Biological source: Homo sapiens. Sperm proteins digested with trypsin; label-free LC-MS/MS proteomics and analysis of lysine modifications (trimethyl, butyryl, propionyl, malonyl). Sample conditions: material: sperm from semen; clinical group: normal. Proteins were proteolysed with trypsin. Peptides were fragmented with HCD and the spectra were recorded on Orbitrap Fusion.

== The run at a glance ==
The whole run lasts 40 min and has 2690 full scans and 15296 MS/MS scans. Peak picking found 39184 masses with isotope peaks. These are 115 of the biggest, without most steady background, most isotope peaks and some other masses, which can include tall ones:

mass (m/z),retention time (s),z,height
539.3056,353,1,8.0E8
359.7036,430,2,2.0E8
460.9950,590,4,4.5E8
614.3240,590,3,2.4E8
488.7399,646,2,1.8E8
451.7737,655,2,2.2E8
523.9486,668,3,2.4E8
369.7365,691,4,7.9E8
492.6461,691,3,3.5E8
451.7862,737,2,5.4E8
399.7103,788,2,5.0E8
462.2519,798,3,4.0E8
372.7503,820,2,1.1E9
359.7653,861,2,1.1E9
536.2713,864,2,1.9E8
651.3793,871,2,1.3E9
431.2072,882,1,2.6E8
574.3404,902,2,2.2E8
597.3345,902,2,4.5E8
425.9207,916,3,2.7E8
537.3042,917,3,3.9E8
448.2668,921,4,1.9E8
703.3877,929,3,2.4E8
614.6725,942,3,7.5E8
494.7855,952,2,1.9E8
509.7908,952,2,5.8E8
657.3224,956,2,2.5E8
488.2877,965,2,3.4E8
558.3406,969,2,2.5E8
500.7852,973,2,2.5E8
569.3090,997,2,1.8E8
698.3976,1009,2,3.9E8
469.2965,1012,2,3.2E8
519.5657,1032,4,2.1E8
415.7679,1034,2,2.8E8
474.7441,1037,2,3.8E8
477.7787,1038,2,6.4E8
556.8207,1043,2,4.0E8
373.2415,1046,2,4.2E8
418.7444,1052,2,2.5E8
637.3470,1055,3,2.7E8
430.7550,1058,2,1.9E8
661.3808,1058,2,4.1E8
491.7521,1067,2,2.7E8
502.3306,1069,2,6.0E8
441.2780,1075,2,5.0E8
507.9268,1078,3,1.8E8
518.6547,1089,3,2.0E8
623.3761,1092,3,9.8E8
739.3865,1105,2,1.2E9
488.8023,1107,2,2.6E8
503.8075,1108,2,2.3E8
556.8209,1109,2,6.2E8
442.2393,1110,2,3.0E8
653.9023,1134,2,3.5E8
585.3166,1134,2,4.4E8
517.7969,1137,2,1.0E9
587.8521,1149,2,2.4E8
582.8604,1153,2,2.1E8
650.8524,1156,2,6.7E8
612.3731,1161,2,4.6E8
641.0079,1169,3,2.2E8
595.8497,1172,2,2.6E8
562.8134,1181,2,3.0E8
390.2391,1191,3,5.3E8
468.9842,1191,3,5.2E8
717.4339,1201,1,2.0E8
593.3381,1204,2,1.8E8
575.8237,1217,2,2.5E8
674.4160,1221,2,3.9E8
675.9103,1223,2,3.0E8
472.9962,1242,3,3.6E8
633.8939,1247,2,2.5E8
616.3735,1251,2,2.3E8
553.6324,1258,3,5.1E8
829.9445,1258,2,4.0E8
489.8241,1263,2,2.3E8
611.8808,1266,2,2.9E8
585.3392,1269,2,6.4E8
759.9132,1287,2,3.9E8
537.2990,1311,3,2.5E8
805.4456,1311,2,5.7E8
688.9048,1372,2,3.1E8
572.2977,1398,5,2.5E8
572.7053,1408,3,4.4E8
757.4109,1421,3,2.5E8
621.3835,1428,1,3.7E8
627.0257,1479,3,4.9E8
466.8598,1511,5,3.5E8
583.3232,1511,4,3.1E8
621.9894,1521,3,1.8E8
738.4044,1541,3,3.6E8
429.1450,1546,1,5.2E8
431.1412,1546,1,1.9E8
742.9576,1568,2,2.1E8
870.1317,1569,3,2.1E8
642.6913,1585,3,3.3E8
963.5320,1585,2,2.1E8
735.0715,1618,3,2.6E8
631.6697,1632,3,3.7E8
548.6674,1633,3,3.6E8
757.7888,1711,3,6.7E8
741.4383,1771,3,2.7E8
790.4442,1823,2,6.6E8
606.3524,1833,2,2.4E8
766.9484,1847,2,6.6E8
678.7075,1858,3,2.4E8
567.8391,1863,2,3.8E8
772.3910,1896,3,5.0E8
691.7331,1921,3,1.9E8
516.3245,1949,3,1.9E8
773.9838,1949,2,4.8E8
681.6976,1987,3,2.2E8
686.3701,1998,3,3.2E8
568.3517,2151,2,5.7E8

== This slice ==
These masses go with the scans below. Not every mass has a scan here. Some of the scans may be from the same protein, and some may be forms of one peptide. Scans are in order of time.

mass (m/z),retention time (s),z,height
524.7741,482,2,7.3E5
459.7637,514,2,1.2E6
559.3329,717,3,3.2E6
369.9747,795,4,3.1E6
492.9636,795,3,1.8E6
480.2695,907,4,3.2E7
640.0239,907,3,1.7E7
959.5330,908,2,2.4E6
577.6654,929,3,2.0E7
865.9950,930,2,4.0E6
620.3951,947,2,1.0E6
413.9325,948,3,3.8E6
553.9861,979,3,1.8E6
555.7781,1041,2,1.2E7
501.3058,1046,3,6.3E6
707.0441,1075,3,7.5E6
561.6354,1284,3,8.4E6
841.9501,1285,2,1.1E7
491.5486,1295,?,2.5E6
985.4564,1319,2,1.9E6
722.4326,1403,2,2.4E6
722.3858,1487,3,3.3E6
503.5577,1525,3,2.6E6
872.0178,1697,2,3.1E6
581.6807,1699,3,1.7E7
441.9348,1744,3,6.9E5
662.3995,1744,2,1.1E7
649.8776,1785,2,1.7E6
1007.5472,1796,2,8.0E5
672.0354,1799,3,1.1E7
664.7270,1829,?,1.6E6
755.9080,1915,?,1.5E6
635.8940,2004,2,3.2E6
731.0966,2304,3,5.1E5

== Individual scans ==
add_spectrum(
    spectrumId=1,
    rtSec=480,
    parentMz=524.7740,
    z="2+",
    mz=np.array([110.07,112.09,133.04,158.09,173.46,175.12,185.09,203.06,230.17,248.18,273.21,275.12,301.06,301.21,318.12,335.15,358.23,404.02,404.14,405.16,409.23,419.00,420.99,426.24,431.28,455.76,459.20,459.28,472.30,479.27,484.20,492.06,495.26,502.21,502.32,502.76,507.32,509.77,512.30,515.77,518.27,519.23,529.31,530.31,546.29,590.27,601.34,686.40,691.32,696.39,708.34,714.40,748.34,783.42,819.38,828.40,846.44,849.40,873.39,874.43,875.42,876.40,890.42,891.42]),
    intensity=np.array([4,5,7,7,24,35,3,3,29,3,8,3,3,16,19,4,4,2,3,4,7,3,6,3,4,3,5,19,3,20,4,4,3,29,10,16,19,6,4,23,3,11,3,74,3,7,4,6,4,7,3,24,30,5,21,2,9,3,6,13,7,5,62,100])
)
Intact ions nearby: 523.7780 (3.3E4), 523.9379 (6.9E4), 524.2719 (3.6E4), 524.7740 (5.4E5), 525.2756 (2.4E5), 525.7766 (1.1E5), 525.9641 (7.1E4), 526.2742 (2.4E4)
Annotation: {"y1+": 175.12, "y2+": 335.15, "y4+": 519.23, "y5+": 590.27, "y6+": 691.32, "y7+": 748.34, "b1+": 301.21, "b2+": 358.23, "b3+": 459.28, "b4+": 530.31, "b6+": 714.40, "b7+": 874.43, "y1-NH3+": 158.09, "y2-NH3+": 318.12, "y3-NH3+": 405.16, "y4-NH3+": 502.21, "b4-H2O+": 512.30, "b6-H2O+": 696.39, "a1+": 273.21, "a3+": 431.28, "a4+": 502.32, "a6+": 686.40, "a7+": 846.44, "p-H2O++": 515.77, "PS internal": 185.09, "imm R-NH3": 112.09, "imm C(cam)": 133.04, "whole tag": 230.17}
Sequence: (tmt)-AGTAPSC(cam)R
Conf.: 99%
Could also be: none in contention

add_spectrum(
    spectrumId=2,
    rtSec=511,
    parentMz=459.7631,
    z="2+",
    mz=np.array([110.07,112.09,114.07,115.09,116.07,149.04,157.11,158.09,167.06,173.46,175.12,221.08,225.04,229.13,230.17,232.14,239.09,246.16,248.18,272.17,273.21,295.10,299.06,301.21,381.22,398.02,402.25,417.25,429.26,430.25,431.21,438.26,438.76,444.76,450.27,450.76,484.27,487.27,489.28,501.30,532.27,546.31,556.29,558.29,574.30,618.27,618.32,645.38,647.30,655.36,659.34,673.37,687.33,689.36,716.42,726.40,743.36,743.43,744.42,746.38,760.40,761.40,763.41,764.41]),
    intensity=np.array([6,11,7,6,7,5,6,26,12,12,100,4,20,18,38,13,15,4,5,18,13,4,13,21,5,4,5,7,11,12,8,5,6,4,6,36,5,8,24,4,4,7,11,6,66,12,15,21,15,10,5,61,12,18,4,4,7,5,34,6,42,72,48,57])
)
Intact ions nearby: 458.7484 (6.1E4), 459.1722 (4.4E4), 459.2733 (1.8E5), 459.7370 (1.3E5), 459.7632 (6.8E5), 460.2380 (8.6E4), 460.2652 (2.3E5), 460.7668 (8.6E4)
Annotation: {"y1+": 175.12, "y2+": 246.16, "y5+": 489.28, "y6+": 618.32, "b1+": 301.21, "b2+": 430.25, "b3+": 487.27, "b4+": 574.30, "b5+": 673.37, "b6+": 744.42, "y1-H2O+": 157.11, "y1-NH3+": 158.09, "y2-NH3+": 229.13, "b4-H2O+": 556.29, "b5-H2O+": 655.36, "b6-H2O+": 726.40, "a1+": 273.21, "a2+": 402.25, "a4+": 546.31, "a5+": 645.38, "a6+": 716.42, "p-H2O++": 450.76, "imm R-NH3": 112.09, "whole tag": 230.17}
Sequence: (tmt)-AEGSVAR
Conf.: 99%
Could also be: none in contention

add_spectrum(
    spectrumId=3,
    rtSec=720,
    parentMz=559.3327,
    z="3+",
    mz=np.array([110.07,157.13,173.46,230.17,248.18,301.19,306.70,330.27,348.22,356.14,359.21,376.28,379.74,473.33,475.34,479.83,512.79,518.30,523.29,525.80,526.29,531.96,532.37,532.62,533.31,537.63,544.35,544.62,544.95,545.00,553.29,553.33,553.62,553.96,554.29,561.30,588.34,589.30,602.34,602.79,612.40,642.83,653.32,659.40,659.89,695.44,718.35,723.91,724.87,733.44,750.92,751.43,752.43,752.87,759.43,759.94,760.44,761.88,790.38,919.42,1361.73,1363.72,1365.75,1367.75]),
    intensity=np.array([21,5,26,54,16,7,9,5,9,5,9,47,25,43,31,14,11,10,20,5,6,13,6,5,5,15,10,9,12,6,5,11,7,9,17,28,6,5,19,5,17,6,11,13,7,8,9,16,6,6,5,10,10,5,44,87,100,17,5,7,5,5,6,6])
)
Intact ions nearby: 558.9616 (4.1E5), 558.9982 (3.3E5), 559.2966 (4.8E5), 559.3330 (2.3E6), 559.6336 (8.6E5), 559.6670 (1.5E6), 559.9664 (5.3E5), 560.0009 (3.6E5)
Annotation: {"y1+": 376.28, "y2+": 473.33, "y4++": 479.83, "y5++": 544.35, "y7++": 659.40, "b1+": 359.21, "b3+": 589.30, "b4+": 718.35, "b6++": 602.34, "p-H2O+++": 553.33, "whole tag": 230.17}
Sequence: (tmt)-ETEEQK(tmt)PK(tmt)
Conf.: 99%
Could also be: none in contention

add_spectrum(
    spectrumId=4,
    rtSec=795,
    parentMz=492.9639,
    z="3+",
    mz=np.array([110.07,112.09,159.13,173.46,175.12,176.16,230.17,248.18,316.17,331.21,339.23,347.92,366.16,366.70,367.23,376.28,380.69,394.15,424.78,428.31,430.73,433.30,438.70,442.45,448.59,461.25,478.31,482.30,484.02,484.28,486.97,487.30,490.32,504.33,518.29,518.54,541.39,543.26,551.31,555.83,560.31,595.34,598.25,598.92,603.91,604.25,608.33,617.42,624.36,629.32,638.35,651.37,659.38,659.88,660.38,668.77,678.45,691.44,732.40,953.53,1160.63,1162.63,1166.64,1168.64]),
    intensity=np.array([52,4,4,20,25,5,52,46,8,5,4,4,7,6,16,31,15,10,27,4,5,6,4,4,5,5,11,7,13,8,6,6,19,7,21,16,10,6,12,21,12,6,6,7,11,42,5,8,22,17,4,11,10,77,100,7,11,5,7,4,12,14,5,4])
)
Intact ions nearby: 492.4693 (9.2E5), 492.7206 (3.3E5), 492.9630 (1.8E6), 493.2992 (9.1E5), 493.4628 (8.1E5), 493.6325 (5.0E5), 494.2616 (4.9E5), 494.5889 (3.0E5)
Annotation: {"y1+": 376.28, "y2+": 504.33, "y3+": 617.42, "y7++": 555.83, "b1+": 367.23, "b3+": 595.34, "b4+": 732.40, "b4++": 366.70, "b5++": 430.73, "b7++": 551.31, "y2-NH3+": 487.30, "a1+": 339.23, "imm H": 110.07, "whole tag": 230.17}
Sequence: (tmt)-HLN(deam)HQLQK(tmt)
Conf.: 90%
Could also be: none in contention

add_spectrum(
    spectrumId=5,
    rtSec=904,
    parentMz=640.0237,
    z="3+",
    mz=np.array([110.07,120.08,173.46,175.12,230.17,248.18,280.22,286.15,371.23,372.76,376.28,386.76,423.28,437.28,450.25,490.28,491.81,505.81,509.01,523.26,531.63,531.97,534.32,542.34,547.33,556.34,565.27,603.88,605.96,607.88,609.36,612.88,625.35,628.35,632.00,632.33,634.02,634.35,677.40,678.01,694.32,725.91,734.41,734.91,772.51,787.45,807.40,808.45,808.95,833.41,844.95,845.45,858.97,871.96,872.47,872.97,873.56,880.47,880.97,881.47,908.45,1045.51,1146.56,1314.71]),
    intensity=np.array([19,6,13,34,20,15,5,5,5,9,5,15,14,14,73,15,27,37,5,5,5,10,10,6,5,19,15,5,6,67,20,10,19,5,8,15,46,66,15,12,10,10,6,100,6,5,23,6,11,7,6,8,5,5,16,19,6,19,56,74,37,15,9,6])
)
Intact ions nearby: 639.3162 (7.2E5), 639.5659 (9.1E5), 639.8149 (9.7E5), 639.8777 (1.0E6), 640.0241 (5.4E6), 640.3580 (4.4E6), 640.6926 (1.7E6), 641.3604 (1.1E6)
Annotation: {"y1+": 175.12, "y3+": 450.25, "y4+": 565.27, "y5+": 694.32, "y6+": 807.40, "y7+": 908.45, "y8+": 1045.51, "y8++": 523.26, "y9+": 1146.56, "b3+": 772.51, "b3++": 386.76, "b4+": 873.56, "b4++": 437.28, "b5++": 505.81, "b6++": 556.34, "b7++": 612.88, "b8++": 677.40, "b9++": 734.91, "b10++": 808.45, "y2-NH3+": 286.15, "b6-H2O++": 547.33, "b7-H2O++": 603.88, "b9-H2O++": 725.91, "p-H2O+++": 634.02, "p-NH3+++": 634.35, "imm H": 110.07, "imm F": 120.08, "whole tag": 230.17, "b10++ isotope": 808.95}
Sequence: (tmt)-K(tmt)GQTHTLEDFQR
Conf.: 99%
Could also be: none in contention

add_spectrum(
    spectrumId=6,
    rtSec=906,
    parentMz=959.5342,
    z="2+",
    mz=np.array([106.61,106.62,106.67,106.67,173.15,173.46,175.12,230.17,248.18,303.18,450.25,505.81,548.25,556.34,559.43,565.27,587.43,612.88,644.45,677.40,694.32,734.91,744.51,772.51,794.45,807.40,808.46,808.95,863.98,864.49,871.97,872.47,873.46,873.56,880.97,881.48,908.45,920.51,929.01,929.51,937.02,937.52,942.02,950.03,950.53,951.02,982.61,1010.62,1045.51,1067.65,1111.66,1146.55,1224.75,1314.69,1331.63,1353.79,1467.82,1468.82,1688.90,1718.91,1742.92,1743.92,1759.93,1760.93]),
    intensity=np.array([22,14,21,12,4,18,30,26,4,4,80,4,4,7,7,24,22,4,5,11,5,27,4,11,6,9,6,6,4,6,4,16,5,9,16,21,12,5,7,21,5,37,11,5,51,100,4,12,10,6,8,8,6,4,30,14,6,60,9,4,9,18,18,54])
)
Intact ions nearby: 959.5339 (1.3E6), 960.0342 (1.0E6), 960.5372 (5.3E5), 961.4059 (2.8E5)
The same neutral mass as scan 5, at another charge and at about the same time. Recurring here: that scan's y1+, y3+, y4+, y5+, y6+, y7+, y8+ and y9+.
Annotation: {"y1+": 175.12, "y2+": 303.18, "y3+": 450.25, "y4+": 565.27, "y5+": 694.32, "y6+": 807.40, "y7+": 908.45, "y8+": 1045.51, "y9+": 1146.55, "y11+": 1331.63, "b1+": 587.43, "b2+": 644.45, "b3+": 772.51, "b4+": 873.56, "b5+": 1010.62, "b6+": 1111.66, "b6++": 556.34, "b7+": 1224.75, "b7++": 612.88, "b8+": 1353.79, "b8++": 677.40, "b9+": 1468.82, "b9++": 734.91, "b11++": 872.47, "y4-NH3+": 548.25, "a1+": 559.43, "a3+": 744.51, "a5+": 982.61, "p-H2O++": 950.53, "p-NH3++": 951.02, "whole tag": 230.17}
Sequence: (tmt)-K(tmt)GQTHTLEDFQR
Conf.: 99%
Could also be: none in contention

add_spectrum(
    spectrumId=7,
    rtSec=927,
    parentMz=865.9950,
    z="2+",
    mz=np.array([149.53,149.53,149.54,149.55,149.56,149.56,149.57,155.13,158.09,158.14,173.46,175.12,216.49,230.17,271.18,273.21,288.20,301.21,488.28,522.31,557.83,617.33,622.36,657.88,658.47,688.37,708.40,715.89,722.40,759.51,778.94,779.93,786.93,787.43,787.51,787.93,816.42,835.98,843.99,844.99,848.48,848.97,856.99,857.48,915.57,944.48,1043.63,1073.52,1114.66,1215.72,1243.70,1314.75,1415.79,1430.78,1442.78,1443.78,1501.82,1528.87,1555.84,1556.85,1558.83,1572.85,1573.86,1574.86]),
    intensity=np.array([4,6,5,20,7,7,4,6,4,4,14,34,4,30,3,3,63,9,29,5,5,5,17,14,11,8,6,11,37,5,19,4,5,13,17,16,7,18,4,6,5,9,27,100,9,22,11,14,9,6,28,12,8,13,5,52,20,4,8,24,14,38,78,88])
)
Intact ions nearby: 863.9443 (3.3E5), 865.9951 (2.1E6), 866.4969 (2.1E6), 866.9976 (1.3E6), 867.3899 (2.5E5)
Annotation: {"y1+": 175.12, "y2+": 288.20, "y4+": 488.28, "y5+": 617.33, "y6+": 688.37, "y7+": 816.42, "y8+": 944.48, "y9+": 1073.52, "y10+": 1430.78, "y10++": 715.89, "b1+": 301.21, "b2+": 658.47, "b3+": 787.51, "b4+": 915.57, "b5+": 1043.63, "b5++": 522.31, "b6+": 1114.66, "b6++": 557.83, "b7+": 1243.70, "b7++": 622.36, "b8+": 1314.75, "b8++": 657.88, "b9+": 1443.78, "b9++": 722.40, "b10++": 778.94, "y1-NH3+": 158.09, "y2-NH3+": 271.18, "a1+": 273.21, "a3+": 759.51, "a9+": 1415.79, "p-H2O++": 856.99, "p-NH3++": 857.48, "whole tag": 230.17}
Sequence: (tmt)-AK(tmt)EQQAEAELR
Conf.: 99%
Could also be: none in contention

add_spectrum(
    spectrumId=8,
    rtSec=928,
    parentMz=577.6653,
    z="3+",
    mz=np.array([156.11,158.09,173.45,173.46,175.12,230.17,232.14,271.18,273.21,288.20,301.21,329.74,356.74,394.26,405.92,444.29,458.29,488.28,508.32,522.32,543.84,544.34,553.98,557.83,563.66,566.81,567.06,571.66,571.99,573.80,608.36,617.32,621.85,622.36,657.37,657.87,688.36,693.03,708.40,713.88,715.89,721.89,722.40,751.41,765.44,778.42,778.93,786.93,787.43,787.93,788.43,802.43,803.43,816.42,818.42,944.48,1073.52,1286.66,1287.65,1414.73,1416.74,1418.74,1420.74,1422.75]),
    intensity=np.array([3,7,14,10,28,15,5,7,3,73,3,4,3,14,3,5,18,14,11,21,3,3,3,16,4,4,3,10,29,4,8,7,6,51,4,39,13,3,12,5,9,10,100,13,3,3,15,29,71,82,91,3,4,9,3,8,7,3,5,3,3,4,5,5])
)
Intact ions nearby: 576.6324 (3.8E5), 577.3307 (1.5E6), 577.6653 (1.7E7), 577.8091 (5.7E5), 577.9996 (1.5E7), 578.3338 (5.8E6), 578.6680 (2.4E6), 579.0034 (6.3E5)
The same neutral mass as scan 7, at another charge and at about the same time. The peaks in common include that scan's y2+, y4+, y5+, y6+, y7+, y8+, y9+ and y10++.
Annotation: {"y1+": 175.12, "y2+": 288.20, "y4+": 488.28, "y5+": 617.32, "y6+": 688.36, "y7+": 816.42, "y8+": 944.48, "y9+": 1073.52, "y10++": 715.89, "b1+": 301.21, "b2++": 329.74, "b3++": 394.26, "b4++": 458.29, "b5++": 522.32, "b6++": 557.83, "b7++": 622.36, "b8++": 657.87, "b9++": 722.40, "y1-NH3+": 158.09, "y2-NH3+": 271.18, "b9-NH3++": 713.88, "a1+": 273.21, "p-H2O+++": 571.66, "p-NH3+++": 571.99, "whole tag": 230.17}
Sequence: (tmt)-AK(tmt)EQQAEAELR
Conf.: 99%
Could also be: none in contention

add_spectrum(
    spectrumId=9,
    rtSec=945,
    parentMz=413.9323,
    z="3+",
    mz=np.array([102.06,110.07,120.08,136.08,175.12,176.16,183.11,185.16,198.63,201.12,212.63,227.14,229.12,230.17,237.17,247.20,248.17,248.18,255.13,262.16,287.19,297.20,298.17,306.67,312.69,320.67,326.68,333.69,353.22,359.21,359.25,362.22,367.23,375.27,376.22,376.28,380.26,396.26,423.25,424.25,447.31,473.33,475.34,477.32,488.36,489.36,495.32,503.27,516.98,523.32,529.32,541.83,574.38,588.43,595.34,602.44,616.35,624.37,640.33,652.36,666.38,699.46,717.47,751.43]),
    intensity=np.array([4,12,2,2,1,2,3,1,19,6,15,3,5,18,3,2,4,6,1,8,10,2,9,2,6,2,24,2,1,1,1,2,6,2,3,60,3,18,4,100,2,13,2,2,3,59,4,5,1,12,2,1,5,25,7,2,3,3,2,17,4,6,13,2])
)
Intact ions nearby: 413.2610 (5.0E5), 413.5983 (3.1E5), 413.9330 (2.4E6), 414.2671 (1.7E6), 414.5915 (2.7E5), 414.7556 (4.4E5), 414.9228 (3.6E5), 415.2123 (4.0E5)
Annotation: {"y1+": 376.28, "y2+": 489.36, "y3+": 588.43, "y4+": 717.47, "b1+": 287.19, "b2+": 424.25, "b2++": 212.63, "b3+": 523.32, "b3++": 262.16, "b4+": 652.36, "b4++": 326.68, "b5+": 751.43, "b5++": 376.22, "y1-NH3+": 359.25, "y4-H2O+": 699.46, "a2+": 396.26, "a3+": 495.32, "a4+": 624.37, "VE-CO internal": 201.12, "VE internal": 229.12, "imm E": 102.06, "imm H": 110.07, "whole tag": 230.17}
Sequence: (tmt)-GHVEVLK(tmt)
Conf.: 99%
Could also be: none in contention

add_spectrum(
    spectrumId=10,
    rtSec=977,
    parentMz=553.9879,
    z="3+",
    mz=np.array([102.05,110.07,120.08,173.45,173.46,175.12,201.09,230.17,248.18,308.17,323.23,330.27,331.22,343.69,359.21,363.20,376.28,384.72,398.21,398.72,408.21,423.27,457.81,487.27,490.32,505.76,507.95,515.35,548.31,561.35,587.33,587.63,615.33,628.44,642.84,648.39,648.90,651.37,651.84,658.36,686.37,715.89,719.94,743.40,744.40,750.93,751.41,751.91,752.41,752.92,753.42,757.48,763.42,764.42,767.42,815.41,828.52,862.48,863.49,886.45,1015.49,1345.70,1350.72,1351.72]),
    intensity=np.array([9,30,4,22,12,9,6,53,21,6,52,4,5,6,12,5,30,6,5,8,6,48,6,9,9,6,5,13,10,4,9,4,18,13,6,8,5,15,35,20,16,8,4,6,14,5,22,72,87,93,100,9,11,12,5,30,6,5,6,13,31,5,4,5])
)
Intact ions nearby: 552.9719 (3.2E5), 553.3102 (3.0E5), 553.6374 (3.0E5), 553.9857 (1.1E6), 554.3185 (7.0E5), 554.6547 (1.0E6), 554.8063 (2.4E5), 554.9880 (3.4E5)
Annotation: {"y1+": 376.28, "y3++": 323.23, "y5++": 423.27, "y9++": 651.37, "b1+": 359.21, "b2+": 487.27, "b3+": 615.33, "b4+": 686.37, "b5+": 815.41, "b6+": 886.45, "b7+": 1015.49, "b9++": 642.84, "y2-NH3+": 515.35, "y3-NH3+": 628.44, "y4-NH3+": 757.48, "y5-NH3+": 828.52, "a1+": 331.22, "p-NH3+++": 548.31, "imm E": 102.05, "whole tag": 230.17}
Sequence: (tmt)-EQQAEAELRK(tmt)
Conf.: 99%
Could also be: none in contention

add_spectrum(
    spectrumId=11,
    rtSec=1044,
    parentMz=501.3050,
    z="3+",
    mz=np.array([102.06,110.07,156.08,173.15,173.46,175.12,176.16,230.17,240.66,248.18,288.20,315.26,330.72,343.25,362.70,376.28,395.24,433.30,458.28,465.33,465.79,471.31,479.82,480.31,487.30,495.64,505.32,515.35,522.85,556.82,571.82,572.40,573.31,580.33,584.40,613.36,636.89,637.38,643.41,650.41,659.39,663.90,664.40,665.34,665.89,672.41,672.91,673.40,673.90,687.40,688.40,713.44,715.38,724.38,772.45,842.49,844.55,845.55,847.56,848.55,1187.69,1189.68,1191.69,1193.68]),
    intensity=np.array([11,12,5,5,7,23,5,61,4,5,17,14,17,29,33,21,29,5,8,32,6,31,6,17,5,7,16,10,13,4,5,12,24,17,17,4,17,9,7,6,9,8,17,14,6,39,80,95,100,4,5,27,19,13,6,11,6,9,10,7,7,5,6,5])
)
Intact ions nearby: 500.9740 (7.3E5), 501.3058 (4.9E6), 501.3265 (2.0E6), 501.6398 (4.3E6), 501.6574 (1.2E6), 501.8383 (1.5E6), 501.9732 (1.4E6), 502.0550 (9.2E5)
Annotation: {"y1+": 175.12, "y3++": 330.72, "y4++": 395.24, "y7++": 580.33, "b1+": 343.25, "b2+": 471.31, "b3+": 584.40, "b4+": 713.44, "b5+": 842.49, "b7++": 664.40, "y2-NH3+": 515.35, "y3-NH3+": 643.41, "y4-NH3+": 772.45, "y7-NH3++": 571.82, "a1+": 315.26, "p-NH3+++": 495.64, "imm E": 102.06, "whole tag": 230.17}
Sequence: (tmt)-IQLEEQK(tmt)R
Conf.: 90%
Could also be: none in contention

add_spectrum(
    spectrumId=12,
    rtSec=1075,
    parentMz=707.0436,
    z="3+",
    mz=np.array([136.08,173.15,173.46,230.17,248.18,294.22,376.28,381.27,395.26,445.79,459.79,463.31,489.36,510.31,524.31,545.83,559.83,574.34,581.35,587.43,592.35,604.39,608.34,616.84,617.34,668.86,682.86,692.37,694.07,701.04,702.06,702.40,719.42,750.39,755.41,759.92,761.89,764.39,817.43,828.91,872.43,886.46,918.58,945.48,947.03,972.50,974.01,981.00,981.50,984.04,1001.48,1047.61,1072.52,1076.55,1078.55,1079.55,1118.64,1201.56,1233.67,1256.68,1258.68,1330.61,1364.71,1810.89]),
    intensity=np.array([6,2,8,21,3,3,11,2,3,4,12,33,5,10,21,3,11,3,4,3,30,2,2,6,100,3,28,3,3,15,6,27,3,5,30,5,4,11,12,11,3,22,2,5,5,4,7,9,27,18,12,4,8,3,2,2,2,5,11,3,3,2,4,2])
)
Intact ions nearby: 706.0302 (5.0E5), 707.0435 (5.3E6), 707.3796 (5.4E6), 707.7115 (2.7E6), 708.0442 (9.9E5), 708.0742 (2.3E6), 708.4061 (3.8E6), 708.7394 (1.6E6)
Annotation: {"y1+": 376.28, "y2+": 463.31, "y3+": 592.35, "y4+": 755.41, "y5+": 886.46, "y6+": 1001.48, "y7+": 1072.52, "y8+": 1201.56, "y9+": 1330.61, "b1+": 587.43, "b1++": 294.22, "b3++": 395.26, "b4++": 459.79, "b5+": 1047.61, "b5++": 524.31, "b6+": 1118.64, "b6++": 559.83, "b7+": 1233.67, "b7++": 617.34, "b8+": 1364.71, "b8++": 682.86, "b9++": 764.39, "b10++": 828.91, "b11++": 872.43, "y3-H2O+": 574.34, "b7-H2O++": 608.34, "p-H2O+++": 701.04, "imm Y": 136.08, "whole tag": 230.17}
Sequence: (tmt)-K(tmt)TTEEADMYESK(tmt)
Conf.: 99%
Could also be: none in contention

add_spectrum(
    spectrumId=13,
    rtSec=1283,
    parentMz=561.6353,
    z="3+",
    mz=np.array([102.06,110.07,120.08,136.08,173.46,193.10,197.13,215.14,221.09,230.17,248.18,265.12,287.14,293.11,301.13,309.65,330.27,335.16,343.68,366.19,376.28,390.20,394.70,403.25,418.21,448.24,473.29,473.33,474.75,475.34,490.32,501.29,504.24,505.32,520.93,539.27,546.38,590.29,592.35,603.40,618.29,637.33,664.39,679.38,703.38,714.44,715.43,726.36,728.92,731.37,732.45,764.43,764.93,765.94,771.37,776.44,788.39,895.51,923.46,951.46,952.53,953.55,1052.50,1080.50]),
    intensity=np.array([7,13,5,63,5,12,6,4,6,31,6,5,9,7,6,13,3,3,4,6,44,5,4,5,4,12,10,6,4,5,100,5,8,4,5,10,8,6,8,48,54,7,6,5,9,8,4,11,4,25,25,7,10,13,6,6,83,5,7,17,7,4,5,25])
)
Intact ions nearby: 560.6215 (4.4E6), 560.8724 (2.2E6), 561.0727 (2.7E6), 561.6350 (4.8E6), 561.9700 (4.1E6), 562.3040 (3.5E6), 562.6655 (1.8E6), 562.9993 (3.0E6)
Annotation: {"y1+": 376.28, "y2+": 490.32, "y3+": 603.40, "y4+": 732.45, "y5+": 895.51, "y6+": 952.53, "b1+": 390.20, "b2+": 504.24, "b3+": 618.29, "b4+": 731.37, "b5+": 788.39, "b6+": 951.46, "b7+": 1080.50, "y2-NH3+": 473.29, "y4-H2O+": 714.44, "y4-NH3+": 715.43, "b5-NH3+": 771.37, "a3+": 590.29, "a4+": 703.38, "a6+": 923.46, "a7+": 1052.50, "GY-CO internal": 193.10, "GY internal": 221.09, "YE-CO internal": 265.12, "YE internal": 293.11, "imm E": 102.06, "imm Y": 136.08, "whole tag": 230.17}
Sequence: (tmt)-C(cam)NNLGYEINK(tmt)
Conf.: 99%
Could also be: none in contention

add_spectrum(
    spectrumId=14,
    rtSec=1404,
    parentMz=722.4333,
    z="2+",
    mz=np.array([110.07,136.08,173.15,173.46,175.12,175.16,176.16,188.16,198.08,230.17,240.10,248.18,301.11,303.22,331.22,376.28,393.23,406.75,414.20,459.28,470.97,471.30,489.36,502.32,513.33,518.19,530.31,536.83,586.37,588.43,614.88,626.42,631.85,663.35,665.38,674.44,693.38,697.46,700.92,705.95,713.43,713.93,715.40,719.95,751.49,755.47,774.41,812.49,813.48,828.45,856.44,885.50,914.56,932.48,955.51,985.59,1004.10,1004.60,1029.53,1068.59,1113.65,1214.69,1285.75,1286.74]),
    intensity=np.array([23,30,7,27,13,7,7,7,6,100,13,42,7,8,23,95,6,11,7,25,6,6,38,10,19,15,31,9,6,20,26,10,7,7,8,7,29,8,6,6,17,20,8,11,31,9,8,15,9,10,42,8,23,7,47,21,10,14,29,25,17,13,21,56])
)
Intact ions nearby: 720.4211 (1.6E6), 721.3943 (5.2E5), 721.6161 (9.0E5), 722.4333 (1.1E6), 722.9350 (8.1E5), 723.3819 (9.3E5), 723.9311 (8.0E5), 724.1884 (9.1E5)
Annotation: {"y1+": 376.28, "y2+": 489.36, "y3+": 588.43, "y4+": 751.49, "y5+": 914.56, "y6+": 985.59, "y7+": 1113.65, "b1+": 331.22, "b2+": 459.28, "b3+": 530.31, "b4+": 693.38, "b5+": 856.44, "b6+": 955.51, "b7+": 1068.59, "a1+": 303.22, "a3+": 502.32, "a4+": 665.38, "a5+": 828.45, "p-H2O++": 713.43, "imm Y": 136.08, "whole tag": 230.17, "p-H2O++ isotope": 713.93}
Sequence: (tmt)-TQAYYVIK(tmt)
Conf.: 99%
Could also be: none in contention

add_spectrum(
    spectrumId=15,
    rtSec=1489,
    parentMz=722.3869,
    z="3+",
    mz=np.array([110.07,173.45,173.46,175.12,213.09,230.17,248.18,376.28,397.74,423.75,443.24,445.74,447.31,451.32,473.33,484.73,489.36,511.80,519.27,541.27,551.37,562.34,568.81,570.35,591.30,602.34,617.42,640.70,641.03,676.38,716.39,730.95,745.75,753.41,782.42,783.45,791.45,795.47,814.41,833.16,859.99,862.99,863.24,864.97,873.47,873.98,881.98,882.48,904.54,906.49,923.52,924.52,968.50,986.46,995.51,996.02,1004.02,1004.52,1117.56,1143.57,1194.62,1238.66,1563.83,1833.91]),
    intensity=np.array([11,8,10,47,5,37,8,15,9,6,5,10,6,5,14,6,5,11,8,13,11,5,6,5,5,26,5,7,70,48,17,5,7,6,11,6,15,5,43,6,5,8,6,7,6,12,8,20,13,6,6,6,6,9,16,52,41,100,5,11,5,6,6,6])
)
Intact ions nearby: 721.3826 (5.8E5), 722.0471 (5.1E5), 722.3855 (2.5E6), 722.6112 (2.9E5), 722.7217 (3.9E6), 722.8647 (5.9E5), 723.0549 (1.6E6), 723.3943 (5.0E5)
Annotation: {"y1+": 175.12, "y4++": 397.74, "y5+": 923.52, "y6++": 511.80, "y8+": 1238.66, "y9++": 676.38, "y11+": 1563.83, "y11++": 782.42, "y12+++": 641.03, "b3+": 602.34, "b5+": 814.41, "b8+": 1143.57, "b11++": 864.97, "b13++": 996.02, "y5-NH3+": 906.49, "p-H2O+++": 716.39, "DK(tmt)P internal": 570.35, "whole tag": 230.17, "y5+ isotope": 924.52}
Sequence: (ac)-SDK(tmt)PDLSEVEK(tmt)FDR
Conf.: 99%
Could also be: none in contention

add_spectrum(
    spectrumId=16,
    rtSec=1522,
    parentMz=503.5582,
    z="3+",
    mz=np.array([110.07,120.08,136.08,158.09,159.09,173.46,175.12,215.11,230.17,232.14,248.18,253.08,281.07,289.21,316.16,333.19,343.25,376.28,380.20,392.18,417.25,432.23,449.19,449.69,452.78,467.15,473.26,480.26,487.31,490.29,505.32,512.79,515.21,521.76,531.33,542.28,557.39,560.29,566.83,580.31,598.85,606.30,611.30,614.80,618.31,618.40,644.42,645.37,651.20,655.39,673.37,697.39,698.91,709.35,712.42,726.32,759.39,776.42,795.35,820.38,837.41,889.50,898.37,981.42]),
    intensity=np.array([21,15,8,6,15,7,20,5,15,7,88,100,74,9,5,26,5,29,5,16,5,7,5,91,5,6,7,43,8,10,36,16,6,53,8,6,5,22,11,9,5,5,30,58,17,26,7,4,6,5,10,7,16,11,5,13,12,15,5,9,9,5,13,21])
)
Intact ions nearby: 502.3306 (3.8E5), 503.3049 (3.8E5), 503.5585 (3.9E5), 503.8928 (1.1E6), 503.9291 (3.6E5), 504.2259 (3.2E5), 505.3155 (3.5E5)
Annotation: {"y1+": 175.12, "y4+": 611.30, "y5+": 726.32, "b3+": 473.26, "y1-NH3+": 158.09, "b4-H2O+": 618.31, "imm Y": 136.08, "whole tag": 230.17}
Sequence: (tmt)-GADYM(ox)DC(cam)LYR
Conf.: 90%
Could also be: none in contention

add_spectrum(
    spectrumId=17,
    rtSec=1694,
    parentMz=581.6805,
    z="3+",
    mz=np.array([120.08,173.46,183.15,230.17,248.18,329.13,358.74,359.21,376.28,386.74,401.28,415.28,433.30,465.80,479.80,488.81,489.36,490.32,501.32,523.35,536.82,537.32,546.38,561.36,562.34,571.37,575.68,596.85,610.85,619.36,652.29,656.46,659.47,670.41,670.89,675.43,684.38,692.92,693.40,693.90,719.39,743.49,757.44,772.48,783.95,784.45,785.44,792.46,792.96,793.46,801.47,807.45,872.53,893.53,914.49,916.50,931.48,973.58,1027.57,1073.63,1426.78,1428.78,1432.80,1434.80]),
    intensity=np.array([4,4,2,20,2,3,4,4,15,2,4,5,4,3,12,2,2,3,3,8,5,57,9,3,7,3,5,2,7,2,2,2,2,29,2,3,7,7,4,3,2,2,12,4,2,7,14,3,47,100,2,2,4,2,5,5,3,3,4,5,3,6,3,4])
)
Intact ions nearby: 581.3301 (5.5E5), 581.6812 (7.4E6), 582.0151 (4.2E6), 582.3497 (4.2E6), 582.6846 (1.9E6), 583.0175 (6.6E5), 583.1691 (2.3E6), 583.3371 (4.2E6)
Annotation: {"y1+": 376.28, "y2+": 523.35, "y3+": 670.41, "y4+": 785.44, "y5+": 914.49, "y6+": 1027.57, "y7++": 692.92, "b1+": 359.21, "b2++": 358.74, "b3++": 415.28, "b4++": 479.80, "b5+": 1073.63, "b5++": 537.32, "b6++": 610.85, "b7++": 684.38, "p-H2O+++": 575.68, "imm F": 120.08, "whole tag": 230.17}
Sequence: (tmt)-EK(tmt)LEDFFK(tmt)
Conf.: 99%
Could also be: none in contention
Another precursor seems to contribute: (tmt)-LLLSSETPIEGK(tmt), 3+, precursor 582.35. Ions: y2+ 433.30, y3+ 562.34, b4+ 656.46, y4+ 675.43, b5+ 743.49, y5+ 772.48, b6+ 872.53, b7+ 973.58

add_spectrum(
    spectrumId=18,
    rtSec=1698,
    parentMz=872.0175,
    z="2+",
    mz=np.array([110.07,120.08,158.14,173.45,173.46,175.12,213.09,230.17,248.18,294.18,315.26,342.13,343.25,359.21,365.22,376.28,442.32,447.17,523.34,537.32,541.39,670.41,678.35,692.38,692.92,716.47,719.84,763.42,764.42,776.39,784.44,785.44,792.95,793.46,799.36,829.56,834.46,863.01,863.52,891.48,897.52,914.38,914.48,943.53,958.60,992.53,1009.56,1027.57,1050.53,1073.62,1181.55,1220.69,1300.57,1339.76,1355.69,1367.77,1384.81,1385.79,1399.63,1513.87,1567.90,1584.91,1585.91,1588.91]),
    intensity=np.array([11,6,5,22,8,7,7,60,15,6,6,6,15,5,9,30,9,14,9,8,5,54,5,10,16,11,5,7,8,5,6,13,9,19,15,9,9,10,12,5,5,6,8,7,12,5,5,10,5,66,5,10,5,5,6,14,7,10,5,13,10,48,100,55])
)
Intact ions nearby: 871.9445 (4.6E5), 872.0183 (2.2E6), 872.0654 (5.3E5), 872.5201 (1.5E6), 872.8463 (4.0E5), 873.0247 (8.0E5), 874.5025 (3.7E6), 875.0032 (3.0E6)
Same neutral mass as scan 17, in a different charge state and at about the same time. Recurring here: that scan's b5++, y1+, y2+, y3+, y4+, y5+, y6+ and y7++.
Annotation: {"y1+": 376.28, "y2+": 523.34, "y3+": 670.41, "y4+": 785.44, "y5+": 914.48, "y6+": 1027.57, "y7+": 1384.81, "y7++": 692.92, "b1+": 359.21, "b2+": 716.47, "b3+": 829.56, "b4+": 958.60, "b5+": 1073.62, "b5++": 537.32, "b6+": 1220.69, "b7+": 1367.77, "y6-H2O+": 1009.56, "p-H2O++": 863.01, "p-NH3++": 863.52, "imm F": 120.08, "whole tag": 230.17}
Sequence: (tmt)-EK(tmt)LEDFFK(tmt)
Conf.: 99%
Could also be: none in contention

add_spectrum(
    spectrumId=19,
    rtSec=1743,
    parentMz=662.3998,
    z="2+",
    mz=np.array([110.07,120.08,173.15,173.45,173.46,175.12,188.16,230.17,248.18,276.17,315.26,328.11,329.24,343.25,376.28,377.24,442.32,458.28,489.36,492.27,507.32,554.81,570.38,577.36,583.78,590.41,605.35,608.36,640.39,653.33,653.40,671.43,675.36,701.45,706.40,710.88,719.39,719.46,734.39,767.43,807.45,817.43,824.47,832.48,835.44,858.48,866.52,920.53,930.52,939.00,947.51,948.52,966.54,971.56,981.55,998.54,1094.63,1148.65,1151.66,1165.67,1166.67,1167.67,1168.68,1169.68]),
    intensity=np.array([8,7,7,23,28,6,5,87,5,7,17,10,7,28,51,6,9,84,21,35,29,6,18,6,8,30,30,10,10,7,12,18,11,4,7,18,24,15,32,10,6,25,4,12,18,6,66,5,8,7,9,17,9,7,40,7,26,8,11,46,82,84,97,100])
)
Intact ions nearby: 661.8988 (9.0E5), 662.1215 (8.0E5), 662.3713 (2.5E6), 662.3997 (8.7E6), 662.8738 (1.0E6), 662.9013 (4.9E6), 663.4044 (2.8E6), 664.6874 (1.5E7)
Annotation: {"y1+": 376.28, "y2+": 489.36, "y3+": 590.41, "y5+": 866.52, "y6+": 981.55, "b1+": 343.25, "b2+": 458.28, "b3+": 605.35, "b4+": 734.39, "b5+": 835.44, "b6+": 948.52, "y4-H2O+": 701.45, "b5-H2O+": 817.43, "b6-H2O+": 930.52, "a1+": 315.26, "a3+": 577.36, "a4+": 706.40, "a5+": 807.45, "a6+": 920.53, "p-H2O++": 653.40, "imm F": 120.08, "whole tag": 230.17}
Sequence: (tmt)-LDFETLK(tmt)
Conf.: 95%
Could also be: none in contention

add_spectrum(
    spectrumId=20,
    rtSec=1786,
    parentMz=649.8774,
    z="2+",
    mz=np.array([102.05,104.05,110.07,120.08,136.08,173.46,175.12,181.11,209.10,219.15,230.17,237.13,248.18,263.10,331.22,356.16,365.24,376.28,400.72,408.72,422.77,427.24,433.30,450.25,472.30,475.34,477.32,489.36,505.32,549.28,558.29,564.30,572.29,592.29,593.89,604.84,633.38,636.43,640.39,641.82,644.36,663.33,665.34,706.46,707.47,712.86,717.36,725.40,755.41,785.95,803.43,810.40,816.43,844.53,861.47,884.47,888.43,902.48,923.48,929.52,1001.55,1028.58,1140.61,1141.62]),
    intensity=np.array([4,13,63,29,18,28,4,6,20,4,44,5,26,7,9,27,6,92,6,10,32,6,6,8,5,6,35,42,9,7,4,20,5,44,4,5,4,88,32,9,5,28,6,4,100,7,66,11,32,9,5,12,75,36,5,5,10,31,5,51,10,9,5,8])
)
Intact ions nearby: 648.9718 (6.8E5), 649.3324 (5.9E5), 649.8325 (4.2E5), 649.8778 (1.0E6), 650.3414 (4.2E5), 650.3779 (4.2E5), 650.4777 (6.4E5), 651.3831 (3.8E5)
Annotation: {"y1+": 376.28, "y2+": 477.32, "y3+": 640.39, "y4+": 755.41, "b6+": 923.48, "imm Y": 136.08, "whole tag": 230.17}
Sequence: (tmt)-ASRDYTK(tmt)
Conf.: 30%
Could also be: (tmt)-VC(cam)SSFLK(tmt) (prob. 15%)

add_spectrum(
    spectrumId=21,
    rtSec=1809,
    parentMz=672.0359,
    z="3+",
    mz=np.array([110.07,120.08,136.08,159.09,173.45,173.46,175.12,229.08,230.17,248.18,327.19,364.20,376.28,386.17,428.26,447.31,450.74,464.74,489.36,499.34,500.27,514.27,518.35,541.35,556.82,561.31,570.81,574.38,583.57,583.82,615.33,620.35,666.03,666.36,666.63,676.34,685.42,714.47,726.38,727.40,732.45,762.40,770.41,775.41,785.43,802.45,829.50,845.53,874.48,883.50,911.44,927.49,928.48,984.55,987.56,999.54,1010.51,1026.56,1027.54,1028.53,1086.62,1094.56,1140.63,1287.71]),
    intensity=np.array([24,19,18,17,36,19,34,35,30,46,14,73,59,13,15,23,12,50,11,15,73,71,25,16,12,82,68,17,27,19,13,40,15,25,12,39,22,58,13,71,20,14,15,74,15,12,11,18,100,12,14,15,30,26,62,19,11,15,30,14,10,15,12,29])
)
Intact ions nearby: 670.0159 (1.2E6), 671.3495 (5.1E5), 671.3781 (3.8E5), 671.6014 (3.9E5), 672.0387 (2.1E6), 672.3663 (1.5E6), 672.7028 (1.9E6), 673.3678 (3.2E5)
Annotation: {"y1+": 175.12, "y4+": 561.31, "y5+": 676.34, "y6+": 775.41, "y7+": 874.48, "y8+": 987.56, "y9+": 1086.62, "y11+": 1287.71, "b4+": 727.40, "b4++": 364.20, "b6+": 928.48, "b6++": 464.74, "b7+": 1027.54, "b7++": 514.27, "b8+": 1140.63, "b8++": 570.81, "b9++": 620.35, "b6-NH3+": 911.44, "b7-NH3+": 1010.51, "a7+": 999.54, "p-H2O+++": 666.03, "p-NH3+++": 666.36, "imm W": 159.09, "whole tag": 230.17}
Sequence: (tmt)-REPDSNVIVVDWLSR
Conf.: 99%
Could also be: none in contention

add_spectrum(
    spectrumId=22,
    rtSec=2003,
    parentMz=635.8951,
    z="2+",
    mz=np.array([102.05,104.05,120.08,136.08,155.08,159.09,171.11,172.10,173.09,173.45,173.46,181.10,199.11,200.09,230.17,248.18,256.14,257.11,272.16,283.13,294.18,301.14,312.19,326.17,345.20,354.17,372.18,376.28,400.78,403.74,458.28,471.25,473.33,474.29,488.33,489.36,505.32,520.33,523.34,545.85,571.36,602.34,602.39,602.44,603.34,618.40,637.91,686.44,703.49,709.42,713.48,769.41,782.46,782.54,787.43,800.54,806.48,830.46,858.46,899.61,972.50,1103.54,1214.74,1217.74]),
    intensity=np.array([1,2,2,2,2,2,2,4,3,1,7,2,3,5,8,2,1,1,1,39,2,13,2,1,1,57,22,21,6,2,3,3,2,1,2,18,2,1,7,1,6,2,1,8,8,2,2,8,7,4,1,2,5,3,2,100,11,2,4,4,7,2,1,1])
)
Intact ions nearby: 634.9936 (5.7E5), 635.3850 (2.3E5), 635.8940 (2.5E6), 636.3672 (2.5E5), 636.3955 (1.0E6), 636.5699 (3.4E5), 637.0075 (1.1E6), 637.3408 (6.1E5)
Annotation: no assignments
Sequence: no confident match

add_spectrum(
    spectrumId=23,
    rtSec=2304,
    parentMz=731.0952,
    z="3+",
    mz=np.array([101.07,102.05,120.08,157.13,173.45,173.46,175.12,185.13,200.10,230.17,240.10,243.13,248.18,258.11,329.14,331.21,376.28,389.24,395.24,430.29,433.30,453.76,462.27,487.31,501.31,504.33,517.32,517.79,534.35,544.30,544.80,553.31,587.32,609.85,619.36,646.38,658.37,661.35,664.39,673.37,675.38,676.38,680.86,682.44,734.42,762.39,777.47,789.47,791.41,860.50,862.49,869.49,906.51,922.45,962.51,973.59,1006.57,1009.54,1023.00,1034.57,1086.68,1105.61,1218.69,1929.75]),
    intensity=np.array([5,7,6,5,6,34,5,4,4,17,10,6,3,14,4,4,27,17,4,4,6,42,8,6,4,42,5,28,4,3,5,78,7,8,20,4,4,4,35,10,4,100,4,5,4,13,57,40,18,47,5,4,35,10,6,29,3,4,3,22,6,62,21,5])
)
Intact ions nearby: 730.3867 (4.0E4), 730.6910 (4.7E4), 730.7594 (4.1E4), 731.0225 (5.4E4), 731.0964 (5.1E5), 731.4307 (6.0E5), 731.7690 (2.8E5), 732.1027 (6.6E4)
Annotation: {"y1+": 376.28, "y2+": 504.33, "y3+": 619.36, "y4+": 676.38, "y5+": 789.47, "y5++": 395.24, "y6+": 860.50, "y7+": 973.59, "y8+": 1086.68, "b2+": 430.29, "b3+": 517.32, "b4+": 664.39, "b5+": 777.47, "b6+": 906.51, "b7+": 1034.57, "b8+": 1105.61, "b9+": 1218.69, "y4-H2O+": 658.37, "b4-H2O+": 646.38, "a7+": 1006.57, "AI-CO internal": 157.13, "AI internal": 185.13, "QA internal": 200.10, "EQ-H2O internal": 240.10, "LE internal": 243.13, "EQ internal": 258.11, "EQA internal": 329.14, "imm Q": 101.07, "imm E": 102.05, "imm F": 120.08, "whole tag": 230.17}
Sequence: (tmt)-SLSFLEQAIIALGDQK(tmt)
Conf.: 99%
Could also be: none in contention
Another precursor seems to contribute: (tmt)-EGGSIPVTLTFQEATGK(tmt), 3+, precursor 731.75. Ions: y2+ 433.30, y3+ 534.35, b5+ 673.37, y5+ 734.42, y6+ 862.49, b7+ 869.49

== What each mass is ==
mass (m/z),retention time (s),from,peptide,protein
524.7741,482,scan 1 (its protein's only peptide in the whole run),(tmt)-AGTAPSC(cam)R,CORO7 (rests on one peptide)
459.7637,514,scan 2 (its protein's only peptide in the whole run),(tmt)-AEGSVAR,NAA20 (rests on one peptide)
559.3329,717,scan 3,(tmt)-ETEEQK(tmt)PK(tmt),CCDC39
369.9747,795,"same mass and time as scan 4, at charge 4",(tmt)-HLN(deam)HQLQK(tmt),CCDC39
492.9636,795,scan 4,(tmt)-HLN(deam)HQLQK(tmt),CCDC39
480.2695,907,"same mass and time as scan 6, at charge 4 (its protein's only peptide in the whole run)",(tmt)-K(tmt)GQTHTLEDFQR,HSD17B10 (rests on one peptide)
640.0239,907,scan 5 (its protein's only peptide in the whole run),(tmt)-K(tmt)GQTHTLEDFQR,HSD17B10 (rests on one peptide)
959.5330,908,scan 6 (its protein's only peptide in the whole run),(tmt)-K(tmt)GQTHTLEDFQR,HSD17B10 (rests on one peptide)
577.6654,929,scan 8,(tmt)-AK(tmt)EQQAEAELR,CCDC63
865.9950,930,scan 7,(tmt)-AK(tmt)EQQAEAELR,CCDC63
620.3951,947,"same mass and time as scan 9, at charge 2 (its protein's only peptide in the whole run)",(tmt)-GHVEVLK(tmt),RNASEL (rests on one peptide)
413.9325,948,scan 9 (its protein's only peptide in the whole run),(tmt)-GHVEVLK(tmt),RNASEL (rests on one peptide)
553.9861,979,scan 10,(tmt)-EQQAEAELRK(tmt),CCDC63
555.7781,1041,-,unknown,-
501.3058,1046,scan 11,(tmt)-IQLEEQK(tmt)R,CCDC39
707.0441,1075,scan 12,(tmt)-K(tmt)TTEEADMYESK(tmt),CCDC63
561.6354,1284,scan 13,(tmt)-C(cam)NNLGYEINK(tmt),LPL
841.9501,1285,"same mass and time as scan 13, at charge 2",(tmt)-C(cam)NNLGYEINK(tmt),LPL
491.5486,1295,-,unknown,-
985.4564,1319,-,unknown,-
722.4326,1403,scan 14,(tmt)-TQAYYVIK(tmt),CCDC39
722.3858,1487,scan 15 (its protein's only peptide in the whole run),(ac)-SDK(tmt)PDLSEVEK(tmt)FDR,TMSB15A (rests on one peptide)
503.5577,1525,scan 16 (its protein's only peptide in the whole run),(tmt)-GADYM(ox)DC(cam)LYR,CUL2 (rests on one peptide)
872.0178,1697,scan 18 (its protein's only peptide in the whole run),(tmt)-EK(tmt)LEDFFK(tmt),SNX6 (rests on one peptide)
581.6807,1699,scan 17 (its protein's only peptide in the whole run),(tmt)-EK(tmt)LEDFFK(tmt),SNX6 (rests on one peptide)
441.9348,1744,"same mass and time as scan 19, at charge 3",(tmt)-LDFETLK(tmt),CCDC39 (or a close relative)
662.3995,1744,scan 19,(tmt)-LDFETLK(tmt),CCDC39 (or a close relative)
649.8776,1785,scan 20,(tmt)-ASRDYTK(tmt) (only a guess),-
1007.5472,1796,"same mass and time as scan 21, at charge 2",(tmt)-REPDSNVIVVDWLSR,LPL
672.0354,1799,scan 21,(tmt)-REPDSNVIVVDWLSR,LPL
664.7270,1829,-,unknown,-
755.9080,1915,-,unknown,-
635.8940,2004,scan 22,unknown,-
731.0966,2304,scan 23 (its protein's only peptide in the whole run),(tmt)-SLSFLEQAIIALGDQK(tmt),KIF9 (rests on one peptide)

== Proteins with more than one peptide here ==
- Scans 3, 4, 11, 14 and 19: 5 peptides of Coiled-coil domain-containing protein 39 (CCDC39, Q9UFE4). These scans cover residues 432-446, 659-666, 727-734 and 788-795 of its 941 residues. 1 of the peptides could also come from a close relative.
- Scans 7, 8, 10 and 12: 3 peptides of Coiled-coil domain-containing protein 63 (CCDC63, Q8NA47). These scans cover residues 22-33 and 388-399 of its 563 residues.
- Scans 13 and 21: 2 peptides of Lipoprotein lipase (LPL, P06858). These scans cover residues 102-116 and 310-319 of its 475 residues.